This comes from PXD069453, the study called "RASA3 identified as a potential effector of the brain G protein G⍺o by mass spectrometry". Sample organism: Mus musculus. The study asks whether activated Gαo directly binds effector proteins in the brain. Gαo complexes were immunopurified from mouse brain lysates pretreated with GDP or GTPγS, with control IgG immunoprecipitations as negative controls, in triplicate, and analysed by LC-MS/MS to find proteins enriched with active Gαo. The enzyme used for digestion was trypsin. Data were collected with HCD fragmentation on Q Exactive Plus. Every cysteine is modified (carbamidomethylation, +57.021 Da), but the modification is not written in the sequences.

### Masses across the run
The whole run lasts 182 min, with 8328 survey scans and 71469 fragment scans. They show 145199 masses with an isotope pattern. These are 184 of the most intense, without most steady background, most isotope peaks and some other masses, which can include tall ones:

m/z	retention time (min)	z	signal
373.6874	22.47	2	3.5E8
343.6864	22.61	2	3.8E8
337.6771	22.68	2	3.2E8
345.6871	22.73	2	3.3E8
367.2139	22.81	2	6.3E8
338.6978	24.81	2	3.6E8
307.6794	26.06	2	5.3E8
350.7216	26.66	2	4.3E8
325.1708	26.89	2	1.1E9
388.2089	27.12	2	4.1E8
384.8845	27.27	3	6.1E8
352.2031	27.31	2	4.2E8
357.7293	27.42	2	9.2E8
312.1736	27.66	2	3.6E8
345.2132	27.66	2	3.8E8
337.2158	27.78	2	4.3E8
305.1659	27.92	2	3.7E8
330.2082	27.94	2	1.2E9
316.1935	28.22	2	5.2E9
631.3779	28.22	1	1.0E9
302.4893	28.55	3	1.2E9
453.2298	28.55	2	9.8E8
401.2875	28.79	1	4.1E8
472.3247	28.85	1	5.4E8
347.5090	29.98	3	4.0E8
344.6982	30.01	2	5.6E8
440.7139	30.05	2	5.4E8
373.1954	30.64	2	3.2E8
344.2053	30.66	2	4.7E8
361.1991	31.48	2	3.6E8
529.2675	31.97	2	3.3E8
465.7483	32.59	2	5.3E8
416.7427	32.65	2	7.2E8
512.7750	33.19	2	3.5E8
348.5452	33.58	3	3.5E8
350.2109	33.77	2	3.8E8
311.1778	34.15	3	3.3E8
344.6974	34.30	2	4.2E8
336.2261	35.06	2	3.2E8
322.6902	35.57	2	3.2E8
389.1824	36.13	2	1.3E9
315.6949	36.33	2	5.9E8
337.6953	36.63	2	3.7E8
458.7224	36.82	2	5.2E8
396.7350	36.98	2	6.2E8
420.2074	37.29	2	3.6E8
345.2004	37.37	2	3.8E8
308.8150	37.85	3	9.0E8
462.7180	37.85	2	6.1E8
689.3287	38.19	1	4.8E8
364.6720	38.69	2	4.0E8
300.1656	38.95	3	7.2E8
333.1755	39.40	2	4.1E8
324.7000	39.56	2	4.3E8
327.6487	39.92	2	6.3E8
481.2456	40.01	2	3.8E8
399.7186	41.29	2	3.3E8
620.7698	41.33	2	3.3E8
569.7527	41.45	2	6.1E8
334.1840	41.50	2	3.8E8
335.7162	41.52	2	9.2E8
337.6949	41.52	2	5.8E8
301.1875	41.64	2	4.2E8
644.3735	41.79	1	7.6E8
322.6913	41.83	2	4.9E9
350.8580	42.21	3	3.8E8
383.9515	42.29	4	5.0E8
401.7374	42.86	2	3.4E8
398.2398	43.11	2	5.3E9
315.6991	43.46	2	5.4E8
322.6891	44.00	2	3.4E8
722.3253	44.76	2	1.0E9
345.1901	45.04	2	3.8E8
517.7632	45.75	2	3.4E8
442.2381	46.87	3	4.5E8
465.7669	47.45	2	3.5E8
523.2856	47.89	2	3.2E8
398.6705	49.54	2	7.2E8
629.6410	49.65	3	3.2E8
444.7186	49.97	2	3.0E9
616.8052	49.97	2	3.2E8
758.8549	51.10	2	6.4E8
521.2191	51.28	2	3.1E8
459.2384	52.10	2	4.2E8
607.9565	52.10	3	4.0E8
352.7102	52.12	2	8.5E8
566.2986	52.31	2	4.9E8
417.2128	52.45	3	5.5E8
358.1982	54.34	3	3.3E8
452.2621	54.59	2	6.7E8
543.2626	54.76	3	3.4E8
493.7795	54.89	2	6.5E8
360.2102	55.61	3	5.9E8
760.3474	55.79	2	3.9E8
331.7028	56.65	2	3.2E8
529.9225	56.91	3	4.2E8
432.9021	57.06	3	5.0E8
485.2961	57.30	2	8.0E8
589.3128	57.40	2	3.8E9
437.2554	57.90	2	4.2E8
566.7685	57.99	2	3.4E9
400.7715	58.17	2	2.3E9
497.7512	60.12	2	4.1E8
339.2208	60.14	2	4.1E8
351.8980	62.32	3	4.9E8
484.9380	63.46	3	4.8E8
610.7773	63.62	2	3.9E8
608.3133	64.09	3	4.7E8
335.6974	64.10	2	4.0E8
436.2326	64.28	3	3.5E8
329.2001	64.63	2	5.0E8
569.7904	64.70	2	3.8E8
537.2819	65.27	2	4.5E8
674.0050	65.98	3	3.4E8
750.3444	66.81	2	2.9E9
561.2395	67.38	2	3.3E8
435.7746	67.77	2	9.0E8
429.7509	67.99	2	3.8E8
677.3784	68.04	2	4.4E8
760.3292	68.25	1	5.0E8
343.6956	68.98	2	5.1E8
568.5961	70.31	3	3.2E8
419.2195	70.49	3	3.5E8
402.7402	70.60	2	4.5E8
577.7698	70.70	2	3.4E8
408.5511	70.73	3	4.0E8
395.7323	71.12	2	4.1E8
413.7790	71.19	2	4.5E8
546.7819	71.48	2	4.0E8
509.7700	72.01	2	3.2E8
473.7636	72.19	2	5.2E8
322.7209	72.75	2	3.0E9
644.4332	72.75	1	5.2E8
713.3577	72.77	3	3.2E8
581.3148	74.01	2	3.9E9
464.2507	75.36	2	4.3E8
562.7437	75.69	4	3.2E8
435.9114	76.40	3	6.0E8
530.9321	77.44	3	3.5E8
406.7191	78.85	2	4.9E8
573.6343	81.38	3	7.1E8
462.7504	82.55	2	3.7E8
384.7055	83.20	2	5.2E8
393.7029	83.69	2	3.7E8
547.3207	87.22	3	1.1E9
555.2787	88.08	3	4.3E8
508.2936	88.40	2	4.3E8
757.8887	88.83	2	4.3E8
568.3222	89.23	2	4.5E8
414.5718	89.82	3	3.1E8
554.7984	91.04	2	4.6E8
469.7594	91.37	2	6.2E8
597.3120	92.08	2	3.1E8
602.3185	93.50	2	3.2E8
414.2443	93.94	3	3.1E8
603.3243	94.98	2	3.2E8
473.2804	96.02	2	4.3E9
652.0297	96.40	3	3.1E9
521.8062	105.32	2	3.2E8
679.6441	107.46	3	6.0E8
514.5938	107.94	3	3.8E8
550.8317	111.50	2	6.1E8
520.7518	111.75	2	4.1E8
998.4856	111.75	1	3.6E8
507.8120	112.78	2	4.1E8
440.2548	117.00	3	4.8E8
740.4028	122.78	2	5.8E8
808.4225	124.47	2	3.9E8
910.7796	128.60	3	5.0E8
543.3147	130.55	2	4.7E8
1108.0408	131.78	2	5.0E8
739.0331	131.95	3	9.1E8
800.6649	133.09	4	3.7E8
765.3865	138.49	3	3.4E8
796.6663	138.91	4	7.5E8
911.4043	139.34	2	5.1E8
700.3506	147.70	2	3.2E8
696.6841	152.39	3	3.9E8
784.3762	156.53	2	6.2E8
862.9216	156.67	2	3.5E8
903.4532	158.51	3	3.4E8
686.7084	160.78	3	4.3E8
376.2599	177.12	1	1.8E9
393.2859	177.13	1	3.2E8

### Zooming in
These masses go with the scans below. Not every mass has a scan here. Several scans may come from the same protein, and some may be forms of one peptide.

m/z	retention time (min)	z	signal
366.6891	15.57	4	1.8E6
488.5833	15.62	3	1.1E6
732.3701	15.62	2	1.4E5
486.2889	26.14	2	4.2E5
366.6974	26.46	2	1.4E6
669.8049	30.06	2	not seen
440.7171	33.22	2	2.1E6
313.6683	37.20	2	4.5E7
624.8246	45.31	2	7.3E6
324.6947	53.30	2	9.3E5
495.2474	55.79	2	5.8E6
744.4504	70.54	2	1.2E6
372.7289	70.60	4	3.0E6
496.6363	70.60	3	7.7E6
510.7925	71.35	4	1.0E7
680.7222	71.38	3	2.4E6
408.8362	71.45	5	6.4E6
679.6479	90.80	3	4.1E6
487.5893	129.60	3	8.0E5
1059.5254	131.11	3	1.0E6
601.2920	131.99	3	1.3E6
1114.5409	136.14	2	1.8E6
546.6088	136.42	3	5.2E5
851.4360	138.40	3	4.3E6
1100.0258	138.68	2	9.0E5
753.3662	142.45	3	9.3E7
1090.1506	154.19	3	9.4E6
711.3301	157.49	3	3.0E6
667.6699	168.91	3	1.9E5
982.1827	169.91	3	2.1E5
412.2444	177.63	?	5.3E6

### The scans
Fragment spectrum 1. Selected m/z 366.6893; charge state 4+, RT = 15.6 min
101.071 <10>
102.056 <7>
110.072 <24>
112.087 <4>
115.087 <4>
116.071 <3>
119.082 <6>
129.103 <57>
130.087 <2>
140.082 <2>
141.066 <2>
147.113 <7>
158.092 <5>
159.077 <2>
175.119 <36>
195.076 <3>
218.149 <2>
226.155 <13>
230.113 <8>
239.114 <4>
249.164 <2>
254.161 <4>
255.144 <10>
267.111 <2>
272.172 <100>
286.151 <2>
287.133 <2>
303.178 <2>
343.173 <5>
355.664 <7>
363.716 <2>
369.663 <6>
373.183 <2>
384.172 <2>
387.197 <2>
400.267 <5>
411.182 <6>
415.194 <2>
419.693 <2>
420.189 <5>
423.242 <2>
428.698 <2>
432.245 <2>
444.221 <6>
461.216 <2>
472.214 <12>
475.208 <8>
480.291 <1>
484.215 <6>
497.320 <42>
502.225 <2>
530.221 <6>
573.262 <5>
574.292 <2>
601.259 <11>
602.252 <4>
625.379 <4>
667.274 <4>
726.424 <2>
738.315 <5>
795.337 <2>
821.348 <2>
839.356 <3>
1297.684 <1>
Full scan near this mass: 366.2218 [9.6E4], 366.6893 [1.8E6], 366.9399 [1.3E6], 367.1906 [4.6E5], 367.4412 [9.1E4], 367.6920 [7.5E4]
Peak annotations: 175.119 y1 | 272.172 y2 | 400.267 y3 | 497.320 y4 | 249.164 y4²⁺ | 625.379 y5 | 726.424 y6 | 363.716 y6²⁺ | 432.245 y7²⁺ | 343.173 b3 | 472.214 b4 | 601.259 b5 | 738.315 b6 | 369.663 b6²⁺ | 839.356 b7 | 420.189 b7²⁺ | 484.215 b8²⁺ | 158.092 y1-NH3 | 254.161 y2-H2O | 255.144 y2-NH3 | 480.291 y4-NH3 | 423.242 y7-H2O²⁺ | 821.348 b7-H2O | 411.182 b7-H2O²⁺ | 475.208 b8-H2O²⁺ | 159.077 a2 | 444.221 a4 | 573.262 a5 | 226.155 internal PK | 230.113 internal TQ | 239.114 internal HT | 267.111 internal EH | 286.151 internal RE | 415.194 internal REE | 530.221 internal DREE | 101.071 imm. Q | 102.056 imm. E | 110.072 imm. H | 112.087 imm. R-NH3
Best hit: ADREEHTQPKPR
Certainty: secure, 99%

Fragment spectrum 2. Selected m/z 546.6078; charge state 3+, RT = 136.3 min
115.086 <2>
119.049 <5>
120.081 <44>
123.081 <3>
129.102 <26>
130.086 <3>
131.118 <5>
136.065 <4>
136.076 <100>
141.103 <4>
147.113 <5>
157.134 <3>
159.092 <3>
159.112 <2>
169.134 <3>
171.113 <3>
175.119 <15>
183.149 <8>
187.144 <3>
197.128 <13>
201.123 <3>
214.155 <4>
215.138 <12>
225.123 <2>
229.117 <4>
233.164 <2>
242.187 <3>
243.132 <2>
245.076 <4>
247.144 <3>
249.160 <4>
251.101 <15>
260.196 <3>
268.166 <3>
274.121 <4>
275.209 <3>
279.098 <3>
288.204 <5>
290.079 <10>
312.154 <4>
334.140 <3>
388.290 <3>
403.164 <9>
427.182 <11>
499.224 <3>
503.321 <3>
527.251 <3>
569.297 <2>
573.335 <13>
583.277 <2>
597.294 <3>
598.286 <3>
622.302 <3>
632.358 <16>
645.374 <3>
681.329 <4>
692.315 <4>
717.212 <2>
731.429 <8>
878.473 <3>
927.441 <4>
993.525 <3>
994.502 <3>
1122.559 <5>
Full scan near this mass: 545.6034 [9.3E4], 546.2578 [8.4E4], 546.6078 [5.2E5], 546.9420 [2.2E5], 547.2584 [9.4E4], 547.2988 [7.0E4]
Peak annotations: 147.113 y1 | 275.209 y2 | 388.290 y3 | 503.321 y4 | 632.358 y5 | 731.429 y6 | 993.525 y8 | 1122.559 y9 | 274.121 b2 | 403.164 b3 | 129.102 y1-H2O | 130.086 y1-NH3 | 120.081 imm. F
Best hit: LCELEDFVEDLKK
Certainty: secure, 99%

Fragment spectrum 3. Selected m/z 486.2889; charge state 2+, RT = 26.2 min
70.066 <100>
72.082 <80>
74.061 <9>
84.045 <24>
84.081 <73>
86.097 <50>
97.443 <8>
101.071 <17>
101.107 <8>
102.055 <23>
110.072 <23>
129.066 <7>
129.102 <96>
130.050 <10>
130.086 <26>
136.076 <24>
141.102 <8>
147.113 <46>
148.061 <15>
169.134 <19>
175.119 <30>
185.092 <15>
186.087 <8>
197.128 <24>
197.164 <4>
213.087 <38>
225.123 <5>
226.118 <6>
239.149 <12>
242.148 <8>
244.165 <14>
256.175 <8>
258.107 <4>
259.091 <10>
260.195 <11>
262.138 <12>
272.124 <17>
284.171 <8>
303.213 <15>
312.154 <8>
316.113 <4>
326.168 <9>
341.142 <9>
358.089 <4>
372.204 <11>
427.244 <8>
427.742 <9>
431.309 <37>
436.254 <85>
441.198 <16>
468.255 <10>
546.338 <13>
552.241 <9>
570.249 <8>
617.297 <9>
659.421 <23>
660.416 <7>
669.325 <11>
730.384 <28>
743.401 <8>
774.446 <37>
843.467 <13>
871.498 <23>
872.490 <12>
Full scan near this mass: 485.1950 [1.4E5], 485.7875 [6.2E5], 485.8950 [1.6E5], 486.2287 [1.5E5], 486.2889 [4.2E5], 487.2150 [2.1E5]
Peak annotations: 147.113 y1 | 303.213 y2 | 431.309 y3 | 546.338 y4 | 659.421 y5 | 774.446 y6 | 871.498 y7 | 436.254 y7²⁺ | 197.128 b2 | 312.154 b3 | 129.102 y1-H2O | 130.086 y1-NH3 | 427.244 y7-H2O²⁺ | 427.742 y7-NH3²⁺ | 326.168 b6-NH3²⁺ | 169.134 a2 | 185.092 internal PD-CO | 213.087 internal PD | 441.198 internal PDLD | 70.066 imm. P | 72.082 imm. V | 84.081 imm. K-NH3 | 86.097 imm. L/I | 101.107 imm. K
Best hit: VPDLDKRK selected as M+1
Certainty: secure, 99%

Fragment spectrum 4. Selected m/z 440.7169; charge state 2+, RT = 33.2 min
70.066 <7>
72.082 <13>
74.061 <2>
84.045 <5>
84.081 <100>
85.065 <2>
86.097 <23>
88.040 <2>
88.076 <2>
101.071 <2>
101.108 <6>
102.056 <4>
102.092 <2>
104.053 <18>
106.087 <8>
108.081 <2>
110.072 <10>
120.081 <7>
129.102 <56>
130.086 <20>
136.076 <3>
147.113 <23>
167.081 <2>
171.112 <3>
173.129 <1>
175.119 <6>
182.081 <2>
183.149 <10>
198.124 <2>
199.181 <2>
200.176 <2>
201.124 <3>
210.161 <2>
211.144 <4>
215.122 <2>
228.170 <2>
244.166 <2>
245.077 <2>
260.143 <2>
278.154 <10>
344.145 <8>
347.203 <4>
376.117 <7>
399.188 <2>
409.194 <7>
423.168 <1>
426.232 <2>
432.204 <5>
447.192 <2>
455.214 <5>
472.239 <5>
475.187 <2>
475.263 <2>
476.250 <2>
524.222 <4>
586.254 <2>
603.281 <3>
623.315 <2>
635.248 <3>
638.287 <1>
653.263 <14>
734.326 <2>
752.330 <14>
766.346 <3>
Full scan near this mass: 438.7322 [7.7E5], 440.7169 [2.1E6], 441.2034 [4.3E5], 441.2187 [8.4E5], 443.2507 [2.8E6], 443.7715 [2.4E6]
Peak annotations: 147.113 y1 | 278.154 y2 | 409.194 y3 | 524.222 y4 | 653.263 y5 | 752.330 y6 | 228.170 b2 | 472.239 b4 | 603.281 b5 | 734.326 b6 | 129.102 y1-H2O | 130.086 y1-NH3 | 260.143 y2-H2O | 635.248 y5-H2O | 210.161 b2-H2O | 211.144 b2-NH3 | 455.214 b4-NH3 | 586.254 b5-NH3 | 101.108 a1 | 200.176 a2 | 432.204 precursor-NH3²⁺ | 344.145 internal VED | 376.117 internal EDM | 475.187 internal VEDM | 72.082 imm. V | 84.045 imm. E-H2O | 84.081 imm. K-NH3 | 88.040 imm. D | 102.056 imm. E | 104.053 imm. M
Best hit: KVEDMMK
Certainty: secure, 99%

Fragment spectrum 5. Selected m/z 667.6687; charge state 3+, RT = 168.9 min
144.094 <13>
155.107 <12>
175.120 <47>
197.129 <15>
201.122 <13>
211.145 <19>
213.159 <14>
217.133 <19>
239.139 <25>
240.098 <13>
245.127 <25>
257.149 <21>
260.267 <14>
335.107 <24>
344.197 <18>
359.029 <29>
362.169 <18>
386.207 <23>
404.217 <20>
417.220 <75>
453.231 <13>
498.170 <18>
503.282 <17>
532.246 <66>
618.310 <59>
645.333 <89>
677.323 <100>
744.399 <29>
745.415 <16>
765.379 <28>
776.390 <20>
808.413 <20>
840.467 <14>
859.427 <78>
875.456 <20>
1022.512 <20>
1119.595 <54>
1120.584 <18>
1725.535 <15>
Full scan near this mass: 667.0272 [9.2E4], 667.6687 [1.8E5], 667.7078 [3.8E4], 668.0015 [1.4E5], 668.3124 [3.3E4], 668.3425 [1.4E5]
Peak annotations: 175.120 y1 | 417.220 y3 | 532.246 y4 | 645.333 y5 | 744.399 y6 | 859.427 y7 | 257.149 b2 | 404.217 b3 | 503.282 b4 | 618.310 b5 | 765.379 b6 | 239.139 b2-H2O | 386.207 b3-H2O | 213.159 internal VL | 362.169 internal FVD
Best hit: [Acetyl]-LTFVDFLTYDVLDQNR
Certainty: probable, 90%

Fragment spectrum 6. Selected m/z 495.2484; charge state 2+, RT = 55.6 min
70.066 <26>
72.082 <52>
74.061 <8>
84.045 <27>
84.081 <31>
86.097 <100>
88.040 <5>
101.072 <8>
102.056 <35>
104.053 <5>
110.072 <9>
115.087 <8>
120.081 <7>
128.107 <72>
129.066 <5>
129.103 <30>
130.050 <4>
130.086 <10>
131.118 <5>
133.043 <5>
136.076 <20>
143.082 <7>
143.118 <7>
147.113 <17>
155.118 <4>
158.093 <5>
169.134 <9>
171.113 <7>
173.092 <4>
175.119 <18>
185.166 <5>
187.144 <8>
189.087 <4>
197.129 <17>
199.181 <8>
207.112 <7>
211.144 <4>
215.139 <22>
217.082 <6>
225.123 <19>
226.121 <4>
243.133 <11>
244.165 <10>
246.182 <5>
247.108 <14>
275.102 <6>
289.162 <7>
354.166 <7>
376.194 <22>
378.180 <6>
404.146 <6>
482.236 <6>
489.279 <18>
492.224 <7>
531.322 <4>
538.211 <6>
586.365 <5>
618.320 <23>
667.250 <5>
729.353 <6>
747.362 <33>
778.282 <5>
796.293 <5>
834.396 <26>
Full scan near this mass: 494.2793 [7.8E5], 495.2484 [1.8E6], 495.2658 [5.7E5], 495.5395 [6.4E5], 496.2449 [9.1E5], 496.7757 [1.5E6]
Peak annotations: 175.119 y1 | 289.162 y3 | 376.194 y4 | 489.279 y5 | 618.320 y6 | 747.362 y7 | 834.396 y8 | 243.133 b2 | 158.093 y1-NH3 | 729.353 y7-H2O | 225.123 b2-H2O | 354.166 b3-H2O | 128.107 a1 | 215.139 a2 | 189.087 internal SE-CO | 217.082 internal SE | 84.045 imm. E-H2O | 86.097 imm. L/I | 102.056 imm. E
Best hit: [Acetyl]-LSEELSGGR
Certainty: probable, 85%
Not ruled out: other, outside chance, 15%

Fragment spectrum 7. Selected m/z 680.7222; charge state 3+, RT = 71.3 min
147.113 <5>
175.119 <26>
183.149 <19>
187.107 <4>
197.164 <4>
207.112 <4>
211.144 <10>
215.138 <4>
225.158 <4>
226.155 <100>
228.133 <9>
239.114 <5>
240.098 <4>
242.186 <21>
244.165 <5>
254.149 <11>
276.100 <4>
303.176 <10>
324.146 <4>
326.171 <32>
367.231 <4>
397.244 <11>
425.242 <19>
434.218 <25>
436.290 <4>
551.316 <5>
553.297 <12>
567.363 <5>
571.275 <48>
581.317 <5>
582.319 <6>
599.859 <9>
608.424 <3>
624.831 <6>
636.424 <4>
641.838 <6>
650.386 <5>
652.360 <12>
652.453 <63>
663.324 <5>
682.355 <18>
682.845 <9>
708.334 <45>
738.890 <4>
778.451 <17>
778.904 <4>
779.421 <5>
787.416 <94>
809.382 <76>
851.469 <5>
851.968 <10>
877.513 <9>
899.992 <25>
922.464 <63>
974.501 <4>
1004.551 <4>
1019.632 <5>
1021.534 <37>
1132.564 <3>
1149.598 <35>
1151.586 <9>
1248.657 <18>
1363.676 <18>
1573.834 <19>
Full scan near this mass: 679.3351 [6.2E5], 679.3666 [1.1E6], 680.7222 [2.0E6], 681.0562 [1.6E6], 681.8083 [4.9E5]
Peak annotations: 175.119 y1 | 303.176 y2 | 434.218 y3 | 571.275 y4 | 708.334 y5 | 809.382 y6 | 922.464 y7 | 1021.534 y8 | 1149.598 y9 | 1248.657 y10 | 624.831 y10²⁺ | 1363.676 y11 | 682.355 y11²⁺ | 738.890 y12²⁺ | 1573.834 y13 | 787.416 y13²⁺ | 851.469 y14²⁺ | 899.992 y15²⁺ | 242.186 b2 | 1019.632 b9 | 1132.564 y9-NH3 | 778.904 y13-NH3²⁺ | 225.158 b2-NH3 | 183.149 internal PI-CO | 211.144 internal PI | 215.138 internal IT | 226.155 internal KP | 228.133 internal VQ | 239.114 internal TH | 326.171 internal PID | 425.242 internal PIDV | 436.290 internal PKPI | 551.316 internal PKPID | 553.297 internal PIDVQ | 650.386 internal PKPIDV
Best hit: LKPKPIDVQVITHHMQR
Certainty: secure, 99%

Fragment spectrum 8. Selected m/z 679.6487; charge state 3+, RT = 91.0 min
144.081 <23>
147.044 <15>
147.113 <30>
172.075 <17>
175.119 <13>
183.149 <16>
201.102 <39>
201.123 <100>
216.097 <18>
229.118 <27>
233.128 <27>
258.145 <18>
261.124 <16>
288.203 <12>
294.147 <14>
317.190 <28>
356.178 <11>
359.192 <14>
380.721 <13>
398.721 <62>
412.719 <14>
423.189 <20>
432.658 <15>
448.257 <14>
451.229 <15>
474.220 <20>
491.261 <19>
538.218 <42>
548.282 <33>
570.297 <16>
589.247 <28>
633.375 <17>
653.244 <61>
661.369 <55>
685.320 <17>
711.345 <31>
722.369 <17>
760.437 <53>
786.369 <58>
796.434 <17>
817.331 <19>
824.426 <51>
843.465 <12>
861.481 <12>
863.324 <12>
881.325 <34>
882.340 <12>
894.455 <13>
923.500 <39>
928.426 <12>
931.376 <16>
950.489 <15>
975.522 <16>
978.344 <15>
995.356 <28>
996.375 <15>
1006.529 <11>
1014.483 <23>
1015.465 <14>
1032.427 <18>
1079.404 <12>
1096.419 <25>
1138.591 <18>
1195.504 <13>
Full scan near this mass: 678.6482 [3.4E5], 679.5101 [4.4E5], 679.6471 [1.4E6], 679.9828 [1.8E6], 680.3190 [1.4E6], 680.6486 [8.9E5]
Peak annotations: none
Best hit: no confident match

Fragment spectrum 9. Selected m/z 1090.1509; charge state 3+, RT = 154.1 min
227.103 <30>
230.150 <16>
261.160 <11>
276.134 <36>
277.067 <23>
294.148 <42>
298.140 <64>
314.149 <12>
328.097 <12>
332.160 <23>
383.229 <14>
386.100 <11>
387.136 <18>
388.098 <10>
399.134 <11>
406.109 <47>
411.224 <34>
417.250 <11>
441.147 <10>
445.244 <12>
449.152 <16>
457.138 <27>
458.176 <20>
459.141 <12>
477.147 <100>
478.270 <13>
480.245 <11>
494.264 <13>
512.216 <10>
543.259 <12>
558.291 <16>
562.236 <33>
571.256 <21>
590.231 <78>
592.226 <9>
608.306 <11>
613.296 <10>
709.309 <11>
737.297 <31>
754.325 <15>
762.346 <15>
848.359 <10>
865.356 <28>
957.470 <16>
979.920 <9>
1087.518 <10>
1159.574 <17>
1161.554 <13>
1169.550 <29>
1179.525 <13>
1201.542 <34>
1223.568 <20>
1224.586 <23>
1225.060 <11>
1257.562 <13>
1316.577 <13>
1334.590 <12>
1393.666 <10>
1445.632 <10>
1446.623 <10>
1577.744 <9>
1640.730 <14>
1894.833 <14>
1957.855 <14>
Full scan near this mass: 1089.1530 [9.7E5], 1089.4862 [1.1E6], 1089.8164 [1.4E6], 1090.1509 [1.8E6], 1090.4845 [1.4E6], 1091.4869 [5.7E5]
Peak annotations: 478.270 y4 | 957.470 y8 | 1223.568 y10 | 1393.666 y12 | 1334.590 y23²⁺ | 387.136 b3
Best hit: CPETLFQPSFIGMES[Phospho]AGIHETTYNSIMK
Certainty: uncertain, 40%
Not ruled out: CPETLFQPS[Phospho]FIGMESAGIHETTYNSIMK, outside chance, 25%; other, outside chance, 35%

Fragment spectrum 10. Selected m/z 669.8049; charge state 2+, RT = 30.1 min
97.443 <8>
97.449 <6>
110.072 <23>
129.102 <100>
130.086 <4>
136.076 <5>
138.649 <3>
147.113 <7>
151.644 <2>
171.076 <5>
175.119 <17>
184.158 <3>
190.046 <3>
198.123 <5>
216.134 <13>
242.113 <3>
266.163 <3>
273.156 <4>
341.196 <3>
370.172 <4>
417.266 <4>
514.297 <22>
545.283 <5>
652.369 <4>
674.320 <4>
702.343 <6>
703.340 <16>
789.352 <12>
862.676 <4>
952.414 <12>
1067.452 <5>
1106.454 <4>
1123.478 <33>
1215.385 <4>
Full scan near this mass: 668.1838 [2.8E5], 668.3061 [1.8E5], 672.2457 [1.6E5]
Peak annotations: 147.113 y1 | 341.196 y3 | 545.283 y5 | 674.320 y6 | 789.352 y7 | 952.414 y8 | 1123.478 y10 | 216.134 b2 | 273.156 b3 | 129.102 y1-H2O | 130.086 y1-NH3 | 266.163 y2-H2O | 1106.454 y10-NH3 | 198.123 b2-H2O | 370.172 b4-NH3 | 110.072 imm. H | 136.076 imm. Y
Best hit: SKGNYDEGFGHK
Certainty: secure, 99%

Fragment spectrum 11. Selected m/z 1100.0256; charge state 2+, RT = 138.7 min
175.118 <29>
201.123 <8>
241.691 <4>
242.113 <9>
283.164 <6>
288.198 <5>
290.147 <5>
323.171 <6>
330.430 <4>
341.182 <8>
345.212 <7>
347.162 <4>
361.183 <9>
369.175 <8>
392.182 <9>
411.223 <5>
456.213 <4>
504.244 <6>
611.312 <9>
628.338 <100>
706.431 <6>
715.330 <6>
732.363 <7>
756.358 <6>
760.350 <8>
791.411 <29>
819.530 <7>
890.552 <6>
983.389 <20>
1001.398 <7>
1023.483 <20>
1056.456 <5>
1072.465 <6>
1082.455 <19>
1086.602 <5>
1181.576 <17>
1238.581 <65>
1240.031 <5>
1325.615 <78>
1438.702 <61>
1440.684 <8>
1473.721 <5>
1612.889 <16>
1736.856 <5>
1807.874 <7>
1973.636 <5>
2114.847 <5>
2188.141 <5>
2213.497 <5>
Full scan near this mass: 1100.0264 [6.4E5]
Peak annotations: none
Best hit: unknown

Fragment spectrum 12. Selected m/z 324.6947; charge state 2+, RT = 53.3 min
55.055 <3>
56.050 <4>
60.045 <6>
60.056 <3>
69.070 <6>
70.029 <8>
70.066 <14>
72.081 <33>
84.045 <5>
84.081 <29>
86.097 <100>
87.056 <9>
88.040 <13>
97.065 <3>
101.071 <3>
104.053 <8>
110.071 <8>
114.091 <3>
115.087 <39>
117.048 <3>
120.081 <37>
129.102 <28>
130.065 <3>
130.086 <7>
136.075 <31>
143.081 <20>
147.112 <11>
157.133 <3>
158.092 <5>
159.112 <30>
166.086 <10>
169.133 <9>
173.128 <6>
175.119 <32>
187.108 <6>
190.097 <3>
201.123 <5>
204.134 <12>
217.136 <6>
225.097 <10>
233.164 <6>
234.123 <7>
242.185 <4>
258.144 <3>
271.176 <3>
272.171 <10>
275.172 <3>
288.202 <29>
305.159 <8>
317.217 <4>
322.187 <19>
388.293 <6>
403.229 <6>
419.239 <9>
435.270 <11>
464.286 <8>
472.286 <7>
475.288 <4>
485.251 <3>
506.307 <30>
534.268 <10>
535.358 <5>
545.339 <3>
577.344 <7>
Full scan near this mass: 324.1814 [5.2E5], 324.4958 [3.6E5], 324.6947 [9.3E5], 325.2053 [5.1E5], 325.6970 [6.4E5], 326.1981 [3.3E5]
Peak annotations: none
Best hit: none found

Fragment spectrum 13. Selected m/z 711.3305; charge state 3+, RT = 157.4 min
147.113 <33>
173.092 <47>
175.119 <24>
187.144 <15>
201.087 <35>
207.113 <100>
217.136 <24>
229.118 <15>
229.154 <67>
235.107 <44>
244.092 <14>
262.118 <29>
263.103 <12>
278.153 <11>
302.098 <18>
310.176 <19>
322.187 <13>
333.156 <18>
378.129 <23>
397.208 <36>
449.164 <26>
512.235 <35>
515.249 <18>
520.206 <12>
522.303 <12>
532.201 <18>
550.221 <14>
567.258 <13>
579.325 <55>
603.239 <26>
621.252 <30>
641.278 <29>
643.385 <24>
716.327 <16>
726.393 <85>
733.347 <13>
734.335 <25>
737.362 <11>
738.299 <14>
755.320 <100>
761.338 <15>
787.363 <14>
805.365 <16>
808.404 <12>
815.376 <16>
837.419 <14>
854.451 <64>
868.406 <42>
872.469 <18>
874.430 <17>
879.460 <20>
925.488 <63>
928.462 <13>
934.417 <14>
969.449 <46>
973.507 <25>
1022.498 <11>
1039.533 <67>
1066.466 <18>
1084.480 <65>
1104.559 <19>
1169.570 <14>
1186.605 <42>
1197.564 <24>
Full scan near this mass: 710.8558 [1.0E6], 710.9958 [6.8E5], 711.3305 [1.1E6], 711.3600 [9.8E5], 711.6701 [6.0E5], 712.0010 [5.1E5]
Peak annotations: none
Best hit: no reliable match

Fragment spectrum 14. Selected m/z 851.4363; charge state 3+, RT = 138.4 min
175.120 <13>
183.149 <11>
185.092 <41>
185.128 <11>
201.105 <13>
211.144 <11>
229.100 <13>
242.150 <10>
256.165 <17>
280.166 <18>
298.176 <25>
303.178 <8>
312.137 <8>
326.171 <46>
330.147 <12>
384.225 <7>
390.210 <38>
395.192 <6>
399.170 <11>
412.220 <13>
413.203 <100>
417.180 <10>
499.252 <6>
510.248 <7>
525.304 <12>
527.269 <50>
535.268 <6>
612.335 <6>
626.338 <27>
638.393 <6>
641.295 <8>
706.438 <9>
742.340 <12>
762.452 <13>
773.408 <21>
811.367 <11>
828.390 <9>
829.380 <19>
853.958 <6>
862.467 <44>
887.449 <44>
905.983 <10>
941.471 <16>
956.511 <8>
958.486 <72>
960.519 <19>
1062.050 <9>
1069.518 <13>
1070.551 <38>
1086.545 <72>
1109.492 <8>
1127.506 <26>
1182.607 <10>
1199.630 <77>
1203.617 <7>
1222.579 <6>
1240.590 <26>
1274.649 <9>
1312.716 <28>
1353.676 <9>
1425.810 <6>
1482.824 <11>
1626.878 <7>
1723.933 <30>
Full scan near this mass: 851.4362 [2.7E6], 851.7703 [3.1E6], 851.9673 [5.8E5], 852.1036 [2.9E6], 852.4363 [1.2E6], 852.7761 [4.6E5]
Peak annotations: 175.120 y1 | 303.178 y2 | 390.210 y3 | 527.269 y4 | 626.338 y5 | 773.408 y6 | 887.449 y7 | 958.486 y8 | 1086.545 y9 | 1199.630 y10 | 1312.716 y11 | 1425.810 y12 | 1482.824 y13 | 1626.878 y15 | 1723.933 y16 | 862.467 y16²⁺ | 905.983 y17²⁺ | 956.511 y18²⁺ | 1070.551 y20²⁺ | 185.092 b2 | 298.176 b3 | 413.203 b4 | 641.295 b6 | 742.340 b7 | 829.380 b8 | 1127.506 b12 | 1240.590 b13 | 1353.676 b14 | 1069.518 y9-NH3 | 535.268 y9-NH3²⁺ | 1182.607 y10-NH3 | 853.958 y16-NH3²⁺ | 1062.050 y20-NH3²⁺ | 280.166 b3-H2O | 395.192 b4-H2O | 811.367 b8-H2O | 1109.492 b12-H2O | 1222.579 b13-H2O | 183.149 internal PL-CO | 201.105 internal PM-CO | 211.144 internal PL | 229.100 internal PM | 242.150 internal LQ | 312.137 internal PMT-H2O | 326.171 internal PLD | 330.147 internal PMT | 412.220 internal PGSGL | 417.180 internal PMTS | 525.304 internal PGSGLI
Best hit: SPLDPMTSPGSGLILQANFVHSQR
Certainty: probable, 95%
Not ruled out: PSLDPMTSPGSGLILQANFVHSQR, outside chance, 5%

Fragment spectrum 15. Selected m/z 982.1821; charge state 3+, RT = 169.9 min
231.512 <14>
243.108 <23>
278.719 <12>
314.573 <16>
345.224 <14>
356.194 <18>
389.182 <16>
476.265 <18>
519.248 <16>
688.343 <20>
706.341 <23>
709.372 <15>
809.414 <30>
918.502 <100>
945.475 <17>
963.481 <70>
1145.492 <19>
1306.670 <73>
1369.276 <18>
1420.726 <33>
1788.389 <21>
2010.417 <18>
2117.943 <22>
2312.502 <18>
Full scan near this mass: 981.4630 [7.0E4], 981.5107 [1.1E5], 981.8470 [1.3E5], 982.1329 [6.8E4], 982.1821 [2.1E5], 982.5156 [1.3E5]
Peak annotations: 918.502 y8 | 1306.670 y11 | 1420.726 y12 | 243.108 b2 | 356.194 b3 | 519.248 b4 | 389.182 internal PYQ
Best hit: NQIYTYIGSIIASVNPYQPIAGLYER selected as M+1
Certainty: uncertain, 60%
Not ruled out: other, uncertain, 40%

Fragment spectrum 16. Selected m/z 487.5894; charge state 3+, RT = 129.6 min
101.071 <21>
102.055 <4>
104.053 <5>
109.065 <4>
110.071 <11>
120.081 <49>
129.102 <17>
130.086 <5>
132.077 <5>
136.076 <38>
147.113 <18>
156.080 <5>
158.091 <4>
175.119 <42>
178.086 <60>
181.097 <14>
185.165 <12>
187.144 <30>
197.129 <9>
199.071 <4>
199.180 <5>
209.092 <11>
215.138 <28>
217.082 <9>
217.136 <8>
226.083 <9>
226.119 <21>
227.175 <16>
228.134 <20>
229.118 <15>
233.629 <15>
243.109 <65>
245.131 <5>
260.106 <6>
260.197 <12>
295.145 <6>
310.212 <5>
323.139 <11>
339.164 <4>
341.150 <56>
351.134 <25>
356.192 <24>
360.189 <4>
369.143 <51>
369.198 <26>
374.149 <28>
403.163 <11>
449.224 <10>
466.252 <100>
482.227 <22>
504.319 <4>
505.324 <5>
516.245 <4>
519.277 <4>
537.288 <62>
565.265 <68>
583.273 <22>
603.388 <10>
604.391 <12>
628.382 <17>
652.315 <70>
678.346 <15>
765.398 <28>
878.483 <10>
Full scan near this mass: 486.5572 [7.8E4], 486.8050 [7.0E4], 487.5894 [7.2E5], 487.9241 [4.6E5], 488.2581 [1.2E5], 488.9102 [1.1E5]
Peak annotations: 175.119 y1 | 369.198 y3 | 466.252 y4 | 233.629 y4²⁺ | 537.288 y5 | 652.315 y6 | 765.398 y7 | 878.483 y8 | 369.143 b2 | 482.227 b3 | 583.273 b4 | 158.091 y1-NH3 | 449.224 y4-NH3 | 351.134 b2-H2O | 565.265 b4-H2O | 678.346 b5-H2O | 178.086 a1 | 341.150 a2 | 187.144 internal IT-CO | 197.129 internal IT-H2O | 199.180 internal II-CO | 215.138 internal IT | 226.119 internal APG | 227.175 internal II | 229.118 internal ID | 110.071 imm. H | 136.076 imm. Y
Best hit: [Acetyl]-YYITIIDAPGHR
Certainty: probable, 90%

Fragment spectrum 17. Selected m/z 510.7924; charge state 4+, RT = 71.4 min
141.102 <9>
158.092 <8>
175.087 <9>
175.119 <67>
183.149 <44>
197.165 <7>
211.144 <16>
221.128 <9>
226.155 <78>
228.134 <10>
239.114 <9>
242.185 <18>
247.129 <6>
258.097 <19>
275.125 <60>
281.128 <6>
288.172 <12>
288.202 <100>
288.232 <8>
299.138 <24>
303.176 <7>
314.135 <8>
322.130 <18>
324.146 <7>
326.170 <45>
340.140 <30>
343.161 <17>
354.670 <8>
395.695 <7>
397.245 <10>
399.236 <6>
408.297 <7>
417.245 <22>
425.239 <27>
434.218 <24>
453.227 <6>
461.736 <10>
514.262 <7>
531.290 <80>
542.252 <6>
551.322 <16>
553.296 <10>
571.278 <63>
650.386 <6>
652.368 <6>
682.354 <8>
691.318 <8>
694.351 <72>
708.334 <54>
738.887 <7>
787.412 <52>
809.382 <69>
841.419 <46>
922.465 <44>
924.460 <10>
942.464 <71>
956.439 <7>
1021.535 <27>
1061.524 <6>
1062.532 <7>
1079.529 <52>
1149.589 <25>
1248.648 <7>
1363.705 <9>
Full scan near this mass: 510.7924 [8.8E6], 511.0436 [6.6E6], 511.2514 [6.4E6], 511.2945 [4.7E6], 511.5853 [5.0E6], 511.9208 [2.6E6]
The same neutral mass as scan 7, at another charge and at about the same time. Recurring here: scan 7's y6, y7, y8, y9, y10, y11²⁺, y12²⁺ and y13²⁺.
Peak annotations: 175.119 y1 | 303.176 y2 | 434.218 y3 | 571.278 y4 | 708.334 y5 | 354.670 y5²⁺ | 809.382 y6 | 922.465 y7 | 461.736 y7²⁺ | 1021.535 y8 | 1149.589 y9 | 1248.648 y10 | 682.354 y11²⁺ | 738.887 y12²⁺ | 787.412 y13²⁺ | 242.185 b2 | 158.092 y1-NH3 | 453.227 y7-NH3²⁺ | 326.170 internal PID | 343.161 internal DVQ | 425.239 internal PIDV | 553.296 internal PIDVQ | 650.386 internal PKPIDV | 652.368 internal PIDVQV
Best hit: LKPKPIDVQVITHHMQR
Certainty: secure, 99%

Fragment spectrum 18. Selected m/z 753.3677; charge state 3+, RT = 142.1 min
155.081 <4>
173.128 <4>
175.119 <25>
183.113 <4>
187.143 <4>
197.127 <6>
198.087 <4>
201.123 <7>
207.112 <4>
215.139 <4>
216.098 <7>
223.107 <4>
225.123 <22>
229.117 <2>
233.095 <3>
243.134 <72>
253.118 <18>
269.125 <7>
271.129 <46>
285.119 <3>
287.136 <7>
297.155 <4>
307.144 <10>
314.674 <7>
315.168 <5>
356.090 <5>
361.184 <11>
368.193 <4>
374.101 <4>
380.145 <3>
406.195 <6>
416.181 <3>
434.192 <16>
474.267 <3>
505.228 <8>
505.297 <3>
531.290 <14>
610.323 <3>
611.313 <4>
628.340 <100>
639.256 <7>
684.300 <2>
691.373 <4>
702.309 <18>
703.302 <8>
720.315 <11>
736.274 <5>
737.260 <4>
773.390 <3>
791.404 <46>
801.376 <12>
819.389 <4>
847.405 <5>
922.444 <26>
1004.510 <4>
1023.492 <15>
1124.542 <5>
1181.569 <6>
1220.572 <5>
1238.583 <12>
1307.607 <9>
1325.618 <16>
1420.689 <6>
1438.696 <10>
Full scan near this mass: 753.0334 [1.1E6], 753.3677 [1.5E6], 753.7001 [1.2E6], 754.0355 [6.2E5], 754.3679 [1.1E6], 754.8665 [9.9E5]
Peak annotations: none
Best hit: unknown

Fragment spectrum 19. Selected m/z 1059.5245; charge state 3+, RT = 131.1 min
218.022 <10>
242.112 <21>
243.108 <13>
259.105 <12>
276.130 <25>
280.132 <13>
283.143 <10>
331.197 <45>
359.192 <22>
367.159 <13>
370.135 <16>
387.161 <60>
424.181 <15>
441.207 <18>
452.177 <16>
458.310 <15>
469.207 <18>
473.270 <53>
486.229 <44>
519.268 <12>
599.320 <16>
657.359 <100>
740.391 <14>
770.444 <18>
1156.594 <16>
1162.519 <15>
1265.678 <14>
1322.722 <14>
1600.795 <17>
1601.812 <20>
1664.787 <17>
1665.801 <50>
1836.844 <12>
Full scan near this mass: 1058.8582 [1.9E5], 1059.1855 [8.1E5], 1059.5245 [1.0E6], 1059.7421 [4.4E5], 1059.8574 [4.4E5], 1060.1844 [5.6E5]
Peak annotations: 473.270 y4 | 657.359 y6 | 770.444 y7 | 259.105 b3 | 387.161 b4 | 486.229 b5 | 359.192 y3-NH3 | 370.135 b4-NH3 | 469.207 b5-NH3 | 1162.519 b11-NH3 | 243.108 internal NQ
Best hit: SGNQVSEYISNTFLDKQHEVEIPSPTQK selected as M+1
Certainty: uncertain, 50%
Not ruled out: SGNQVSEYISN[Deamidated]TFLDKQHEVEIPSPTQK, outside chance, 10%; other, uncertain, 40%

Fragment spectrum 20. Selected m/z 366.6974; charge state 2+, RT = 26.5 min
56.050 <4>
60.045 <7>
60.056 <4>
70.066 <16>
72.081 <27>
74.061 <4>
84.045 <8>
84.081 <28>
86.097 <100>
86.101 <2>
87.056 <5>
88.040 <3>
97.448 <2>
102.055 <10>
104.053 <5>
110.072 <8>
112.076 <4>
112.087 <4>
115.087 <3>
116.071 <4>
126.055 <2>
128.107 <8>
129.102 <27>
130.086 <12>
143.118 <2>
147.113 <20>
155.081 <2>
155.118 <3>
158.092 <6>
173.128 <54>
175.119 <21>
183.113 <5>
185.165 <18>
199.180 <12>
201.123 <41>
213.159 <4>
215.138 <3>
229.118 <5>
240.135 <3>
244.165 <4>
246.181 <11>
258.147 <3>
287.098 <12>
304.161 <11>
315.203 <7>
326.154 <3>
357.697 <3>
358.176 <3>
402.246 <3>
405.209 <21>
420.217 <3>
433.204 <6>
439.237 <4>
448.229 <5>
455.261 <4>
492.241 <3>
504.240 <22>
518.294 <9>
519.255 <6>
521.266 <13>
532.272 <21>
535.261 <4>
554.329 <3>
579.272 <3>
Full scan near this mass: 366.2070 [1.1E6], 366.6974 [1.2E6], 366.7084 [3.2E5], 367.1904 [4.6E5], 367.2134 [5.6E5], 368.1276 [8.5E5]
Peak annotations: 147.113 y1 | 246.181 y2 | 532.272 y5 | 201.123 b2 | 258.147 b3 | 129.102 y1-H2O | 130.086 y1-NH3 | 183.113 b2-H2O | 240.135 b3-H2O | 60.045 a1 | 173.128 a2 | 287.098 internal GND | 72.081 imm. V | 84.081 imm. K-NH3 | 86.097 imm. L/I | 87.056 imm. N | 88.040 imm. D
Best hit: SLGNDVK
Certainty: favoured, 80%
Not ruled out: other, outside chance, 20%

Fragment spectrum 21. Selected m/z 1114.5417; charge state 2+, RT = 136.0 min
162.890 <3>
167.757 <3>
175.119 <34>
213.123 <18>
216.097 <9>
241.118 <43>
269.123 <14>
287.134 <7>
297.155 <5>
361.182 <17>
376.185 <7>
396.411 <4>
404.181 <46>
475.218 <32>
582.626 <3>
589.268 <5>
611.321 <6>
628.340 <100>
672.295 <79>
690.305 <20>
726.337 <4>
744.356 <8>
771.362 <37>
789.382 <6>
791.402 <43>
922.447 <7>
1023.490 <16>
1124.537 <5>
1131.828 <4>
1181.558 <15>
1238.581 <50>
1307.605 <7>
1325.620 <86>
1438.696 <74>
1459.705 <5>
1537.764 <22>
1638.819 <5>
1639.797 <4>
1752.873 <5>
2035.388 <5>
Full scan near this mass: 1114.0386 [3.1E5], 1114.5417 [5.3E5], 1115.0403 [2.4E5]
Peak annotations: 175.119 y1 | 361.182 y3 | 628.340 y6 | 791.402 y7 | 922.447 y8 | 1023.490 y9 | 1124.537 y10 | 1181.558 y11 | 1238.581 y12 | 1325.620 y13 | 1438.696 y14 | 1537.764 y15 | 1307.605 y13-H2O | 216.097 internal GGT
Best hit: DLYANNVLSGGTTMYPGIADR
Certainty: secure, 99%

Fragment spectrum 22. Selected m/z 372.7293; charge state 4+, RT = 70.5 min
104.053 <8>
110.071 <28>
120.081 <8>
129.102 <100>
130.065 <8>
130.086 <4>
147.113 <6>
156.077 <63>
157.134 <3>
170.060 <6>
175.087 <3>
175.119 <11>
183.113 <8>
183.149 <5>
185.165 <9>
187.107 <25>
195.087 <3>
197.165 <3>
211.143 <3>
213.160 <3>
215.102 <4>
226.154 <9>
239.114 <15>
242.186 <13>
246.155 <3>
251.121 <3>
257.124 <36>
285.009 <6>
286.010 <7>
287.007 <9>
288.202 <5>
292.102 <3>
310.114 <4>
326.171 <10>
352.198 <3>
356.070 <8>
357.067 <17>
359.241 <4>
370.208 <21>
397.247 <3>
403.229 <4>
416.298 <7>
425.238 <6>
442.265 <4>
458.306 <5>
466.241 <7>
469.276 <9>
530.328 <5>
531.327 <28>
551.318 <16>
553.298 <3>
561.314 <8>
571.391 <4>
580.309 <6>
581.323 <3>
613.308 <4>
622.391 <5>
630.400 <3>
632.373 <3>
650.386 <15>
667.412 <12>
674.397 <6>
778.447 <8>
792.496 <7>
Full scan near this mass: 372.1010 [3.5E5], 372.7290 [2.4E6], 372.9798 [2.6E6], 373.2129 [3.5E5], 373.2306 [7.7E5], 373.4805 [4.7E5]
Compared with scan 17, the neutral mass is about 552.25 Da lighter. Shared peaks include that scan's b2. Shifted by that mass: that scan's y5 to 156.077 (y1 here), y6 to 257.124 (y2 here), y7 to 370.208 (y3 here), y8 to 469.276 (y4 here).
Peak annotations: 156.077 y1 | 257.124 y2 | 370.208 y3 | 469.276 y4 | 242.186 b2 | 792.496 b7 | 239.114 y2-H2O | 352.198 y3-H2O | 580.309 y5-NH3 | 326.171 internal PID | 425.238 internal PIDV | 442.265 internal QVIT | 551.318 internal PKPID | 553.298 internal PIDVQ | 650.386 internal PKPIDV | 110.071 imm. H
Best hit: LKPKPIDVQVITH
Certainty: secure, 99%

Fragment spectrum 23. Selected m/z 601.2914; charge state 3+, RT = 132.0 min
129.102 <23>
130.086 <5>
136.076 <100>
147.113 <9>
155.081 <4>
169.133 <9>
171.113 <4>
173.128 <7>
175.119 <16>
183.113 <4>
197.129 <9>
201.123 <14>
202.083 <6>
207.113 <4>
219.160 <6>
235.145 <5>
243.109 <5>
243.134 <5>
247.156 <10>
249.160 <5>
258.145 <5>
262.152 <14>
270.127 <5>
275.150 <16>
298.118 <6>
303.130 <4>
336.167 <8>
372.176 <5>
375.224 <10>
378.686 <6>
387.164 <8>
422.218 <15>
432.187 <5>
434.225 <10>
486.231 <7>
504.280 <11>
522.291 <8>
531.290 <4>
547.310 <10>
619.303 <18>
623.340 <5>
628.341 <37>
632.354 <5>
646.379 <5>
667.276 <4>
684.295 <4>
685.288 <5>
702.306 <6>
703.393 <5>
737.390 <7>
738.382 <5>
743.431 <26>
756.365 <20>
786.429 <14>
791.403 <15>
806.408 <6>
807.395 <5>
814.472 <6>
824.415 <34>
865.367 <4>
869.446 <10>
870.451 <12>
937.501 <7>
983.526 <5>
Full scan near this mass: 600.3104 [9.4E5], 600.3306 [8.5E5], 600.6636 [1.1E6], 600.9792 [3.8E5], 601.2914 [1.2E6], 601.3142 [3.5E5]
Peak annotations: 147.113 y1 | 375.224 y3 | 522.291 y4 | 623.340 y5 | 737.390 y6 | 824.415 y7 | 937.501 y8 | 387.164 b4 | 486.231 b5 | 702.306 b7 | 865.367 b8 | 129.102 y1-H2O | 130.086 y1-NH3 | 504.280 y4-H2O | 806.408 y7-H2O | 807.395 y7-NH3 | 684.295 b7-H2O | 303.130 internal SNT | 136.076 imm. Y
Best hit: SGNQVSEYISNTFLDK
Certainty: secure, 99%

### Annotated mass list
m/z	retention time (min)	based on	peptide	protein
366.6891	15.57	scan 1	ADREEHTQPKPR	Lima1
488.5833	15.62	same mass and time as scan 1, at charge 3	ADREEHTQPKPR	Lima1
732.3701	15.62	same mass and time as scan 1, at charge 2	ADREEHTQPKPR	Lima1
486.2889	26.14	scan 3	VPDLDKRK selected as M+1	Gabarapl1
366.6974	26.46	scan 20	SLGNDVK (uncertain)	Protein Njmu-R1 (Q9CYI0), if the peptide is right
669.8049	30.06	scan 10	SKGNYDEGFGHK	Lima1 (or a close relative)
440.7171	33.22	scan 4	KVEDMMK	Eef2
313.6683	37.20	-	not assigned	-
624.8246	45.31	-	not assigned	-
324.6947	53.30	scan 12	not assigned	-
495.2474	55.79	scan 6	[Acetyl]-LSEELSGGR	Actr3
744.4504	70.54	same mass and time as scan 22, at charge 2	LKPKPIDVQVITH	Actr3
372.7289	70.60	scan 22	LKPKPIDVQVITH	Actr3
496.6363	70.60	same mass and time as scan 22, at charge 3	LKPKPIDVQVITH	Actr3
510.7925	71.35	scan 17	LKPKPIDVQVITHHMQR	Actr3
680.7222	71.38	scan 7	LKPKPIDVQVITHHMQR	Actr3
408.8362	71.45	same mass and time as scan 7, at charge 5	LKPKPIDVQVITHHMQR	Actr3
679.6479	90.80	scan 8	not assigned	-
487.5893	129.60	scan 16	[Acetyl]-YYITIIDAPGHR	Eef1a2
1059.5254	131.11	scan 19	SGNQVSEYISNTFLDKQHEVEIPSPTQK selected as M+1 (only a guess)	Pde4d, if the peptide is right
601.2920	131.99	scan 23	SGNQVSEYISNTFLDK	Pde4d (or a close relative)
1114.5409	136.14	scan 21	DLYANNVLSGGTTMYPGIADR	Actc1 (or a close relative)
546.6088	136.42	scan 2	LCELEDFVEDLKK	Skt
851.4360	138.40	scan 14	SPLDPMTSPGSGLILQANFVHSQR	Pde4d
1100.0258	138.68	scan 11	not assigned	-
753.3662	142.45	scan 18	not assigned	-
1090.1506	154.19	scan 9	CPETLFQPSFIGMES[Phospho]AGIHETTYNSIMK (only a guess)	Actc1 (or a close relative), if the peptide is right
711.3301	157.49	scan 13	not assigned	-
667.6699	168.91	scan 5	[Acetyl]-LTFVDFLTYDVLDQNR	Gstm5
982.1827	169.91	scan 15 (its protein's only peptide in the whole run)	NQIYTYIGSIIASVNPYQPIAGLYER selected as M+1 (uncertain)	Myo10, if the peptide is right (rests on one peptide)
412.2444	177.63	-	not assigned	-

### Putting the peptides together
- Scans 1 and 10: 2 peptides of LIM domain and actin-binding protein 1 (Lima1, Q9ERG0). These scans cover residues 118-129 and 446-457 of its 753 residues. 1 of the peptides could also come from a close relative.
- Scans 6, 7, 17 and 22: 3 peptides of Actin-related protein 3 (Actr3, Q99JY9). These scans cover residues 349-374 of its 418 residues.
- Scans 14 and 23: 2 peptides of 3',5'-cyclic-AMP phosphodiesterase 4D (Pde4d, Q01063). These scans cover residues 103-126 and 264-279 of its 747 residues. 1 of the peptides could also come from a close relative. Scan 19 may belong here too.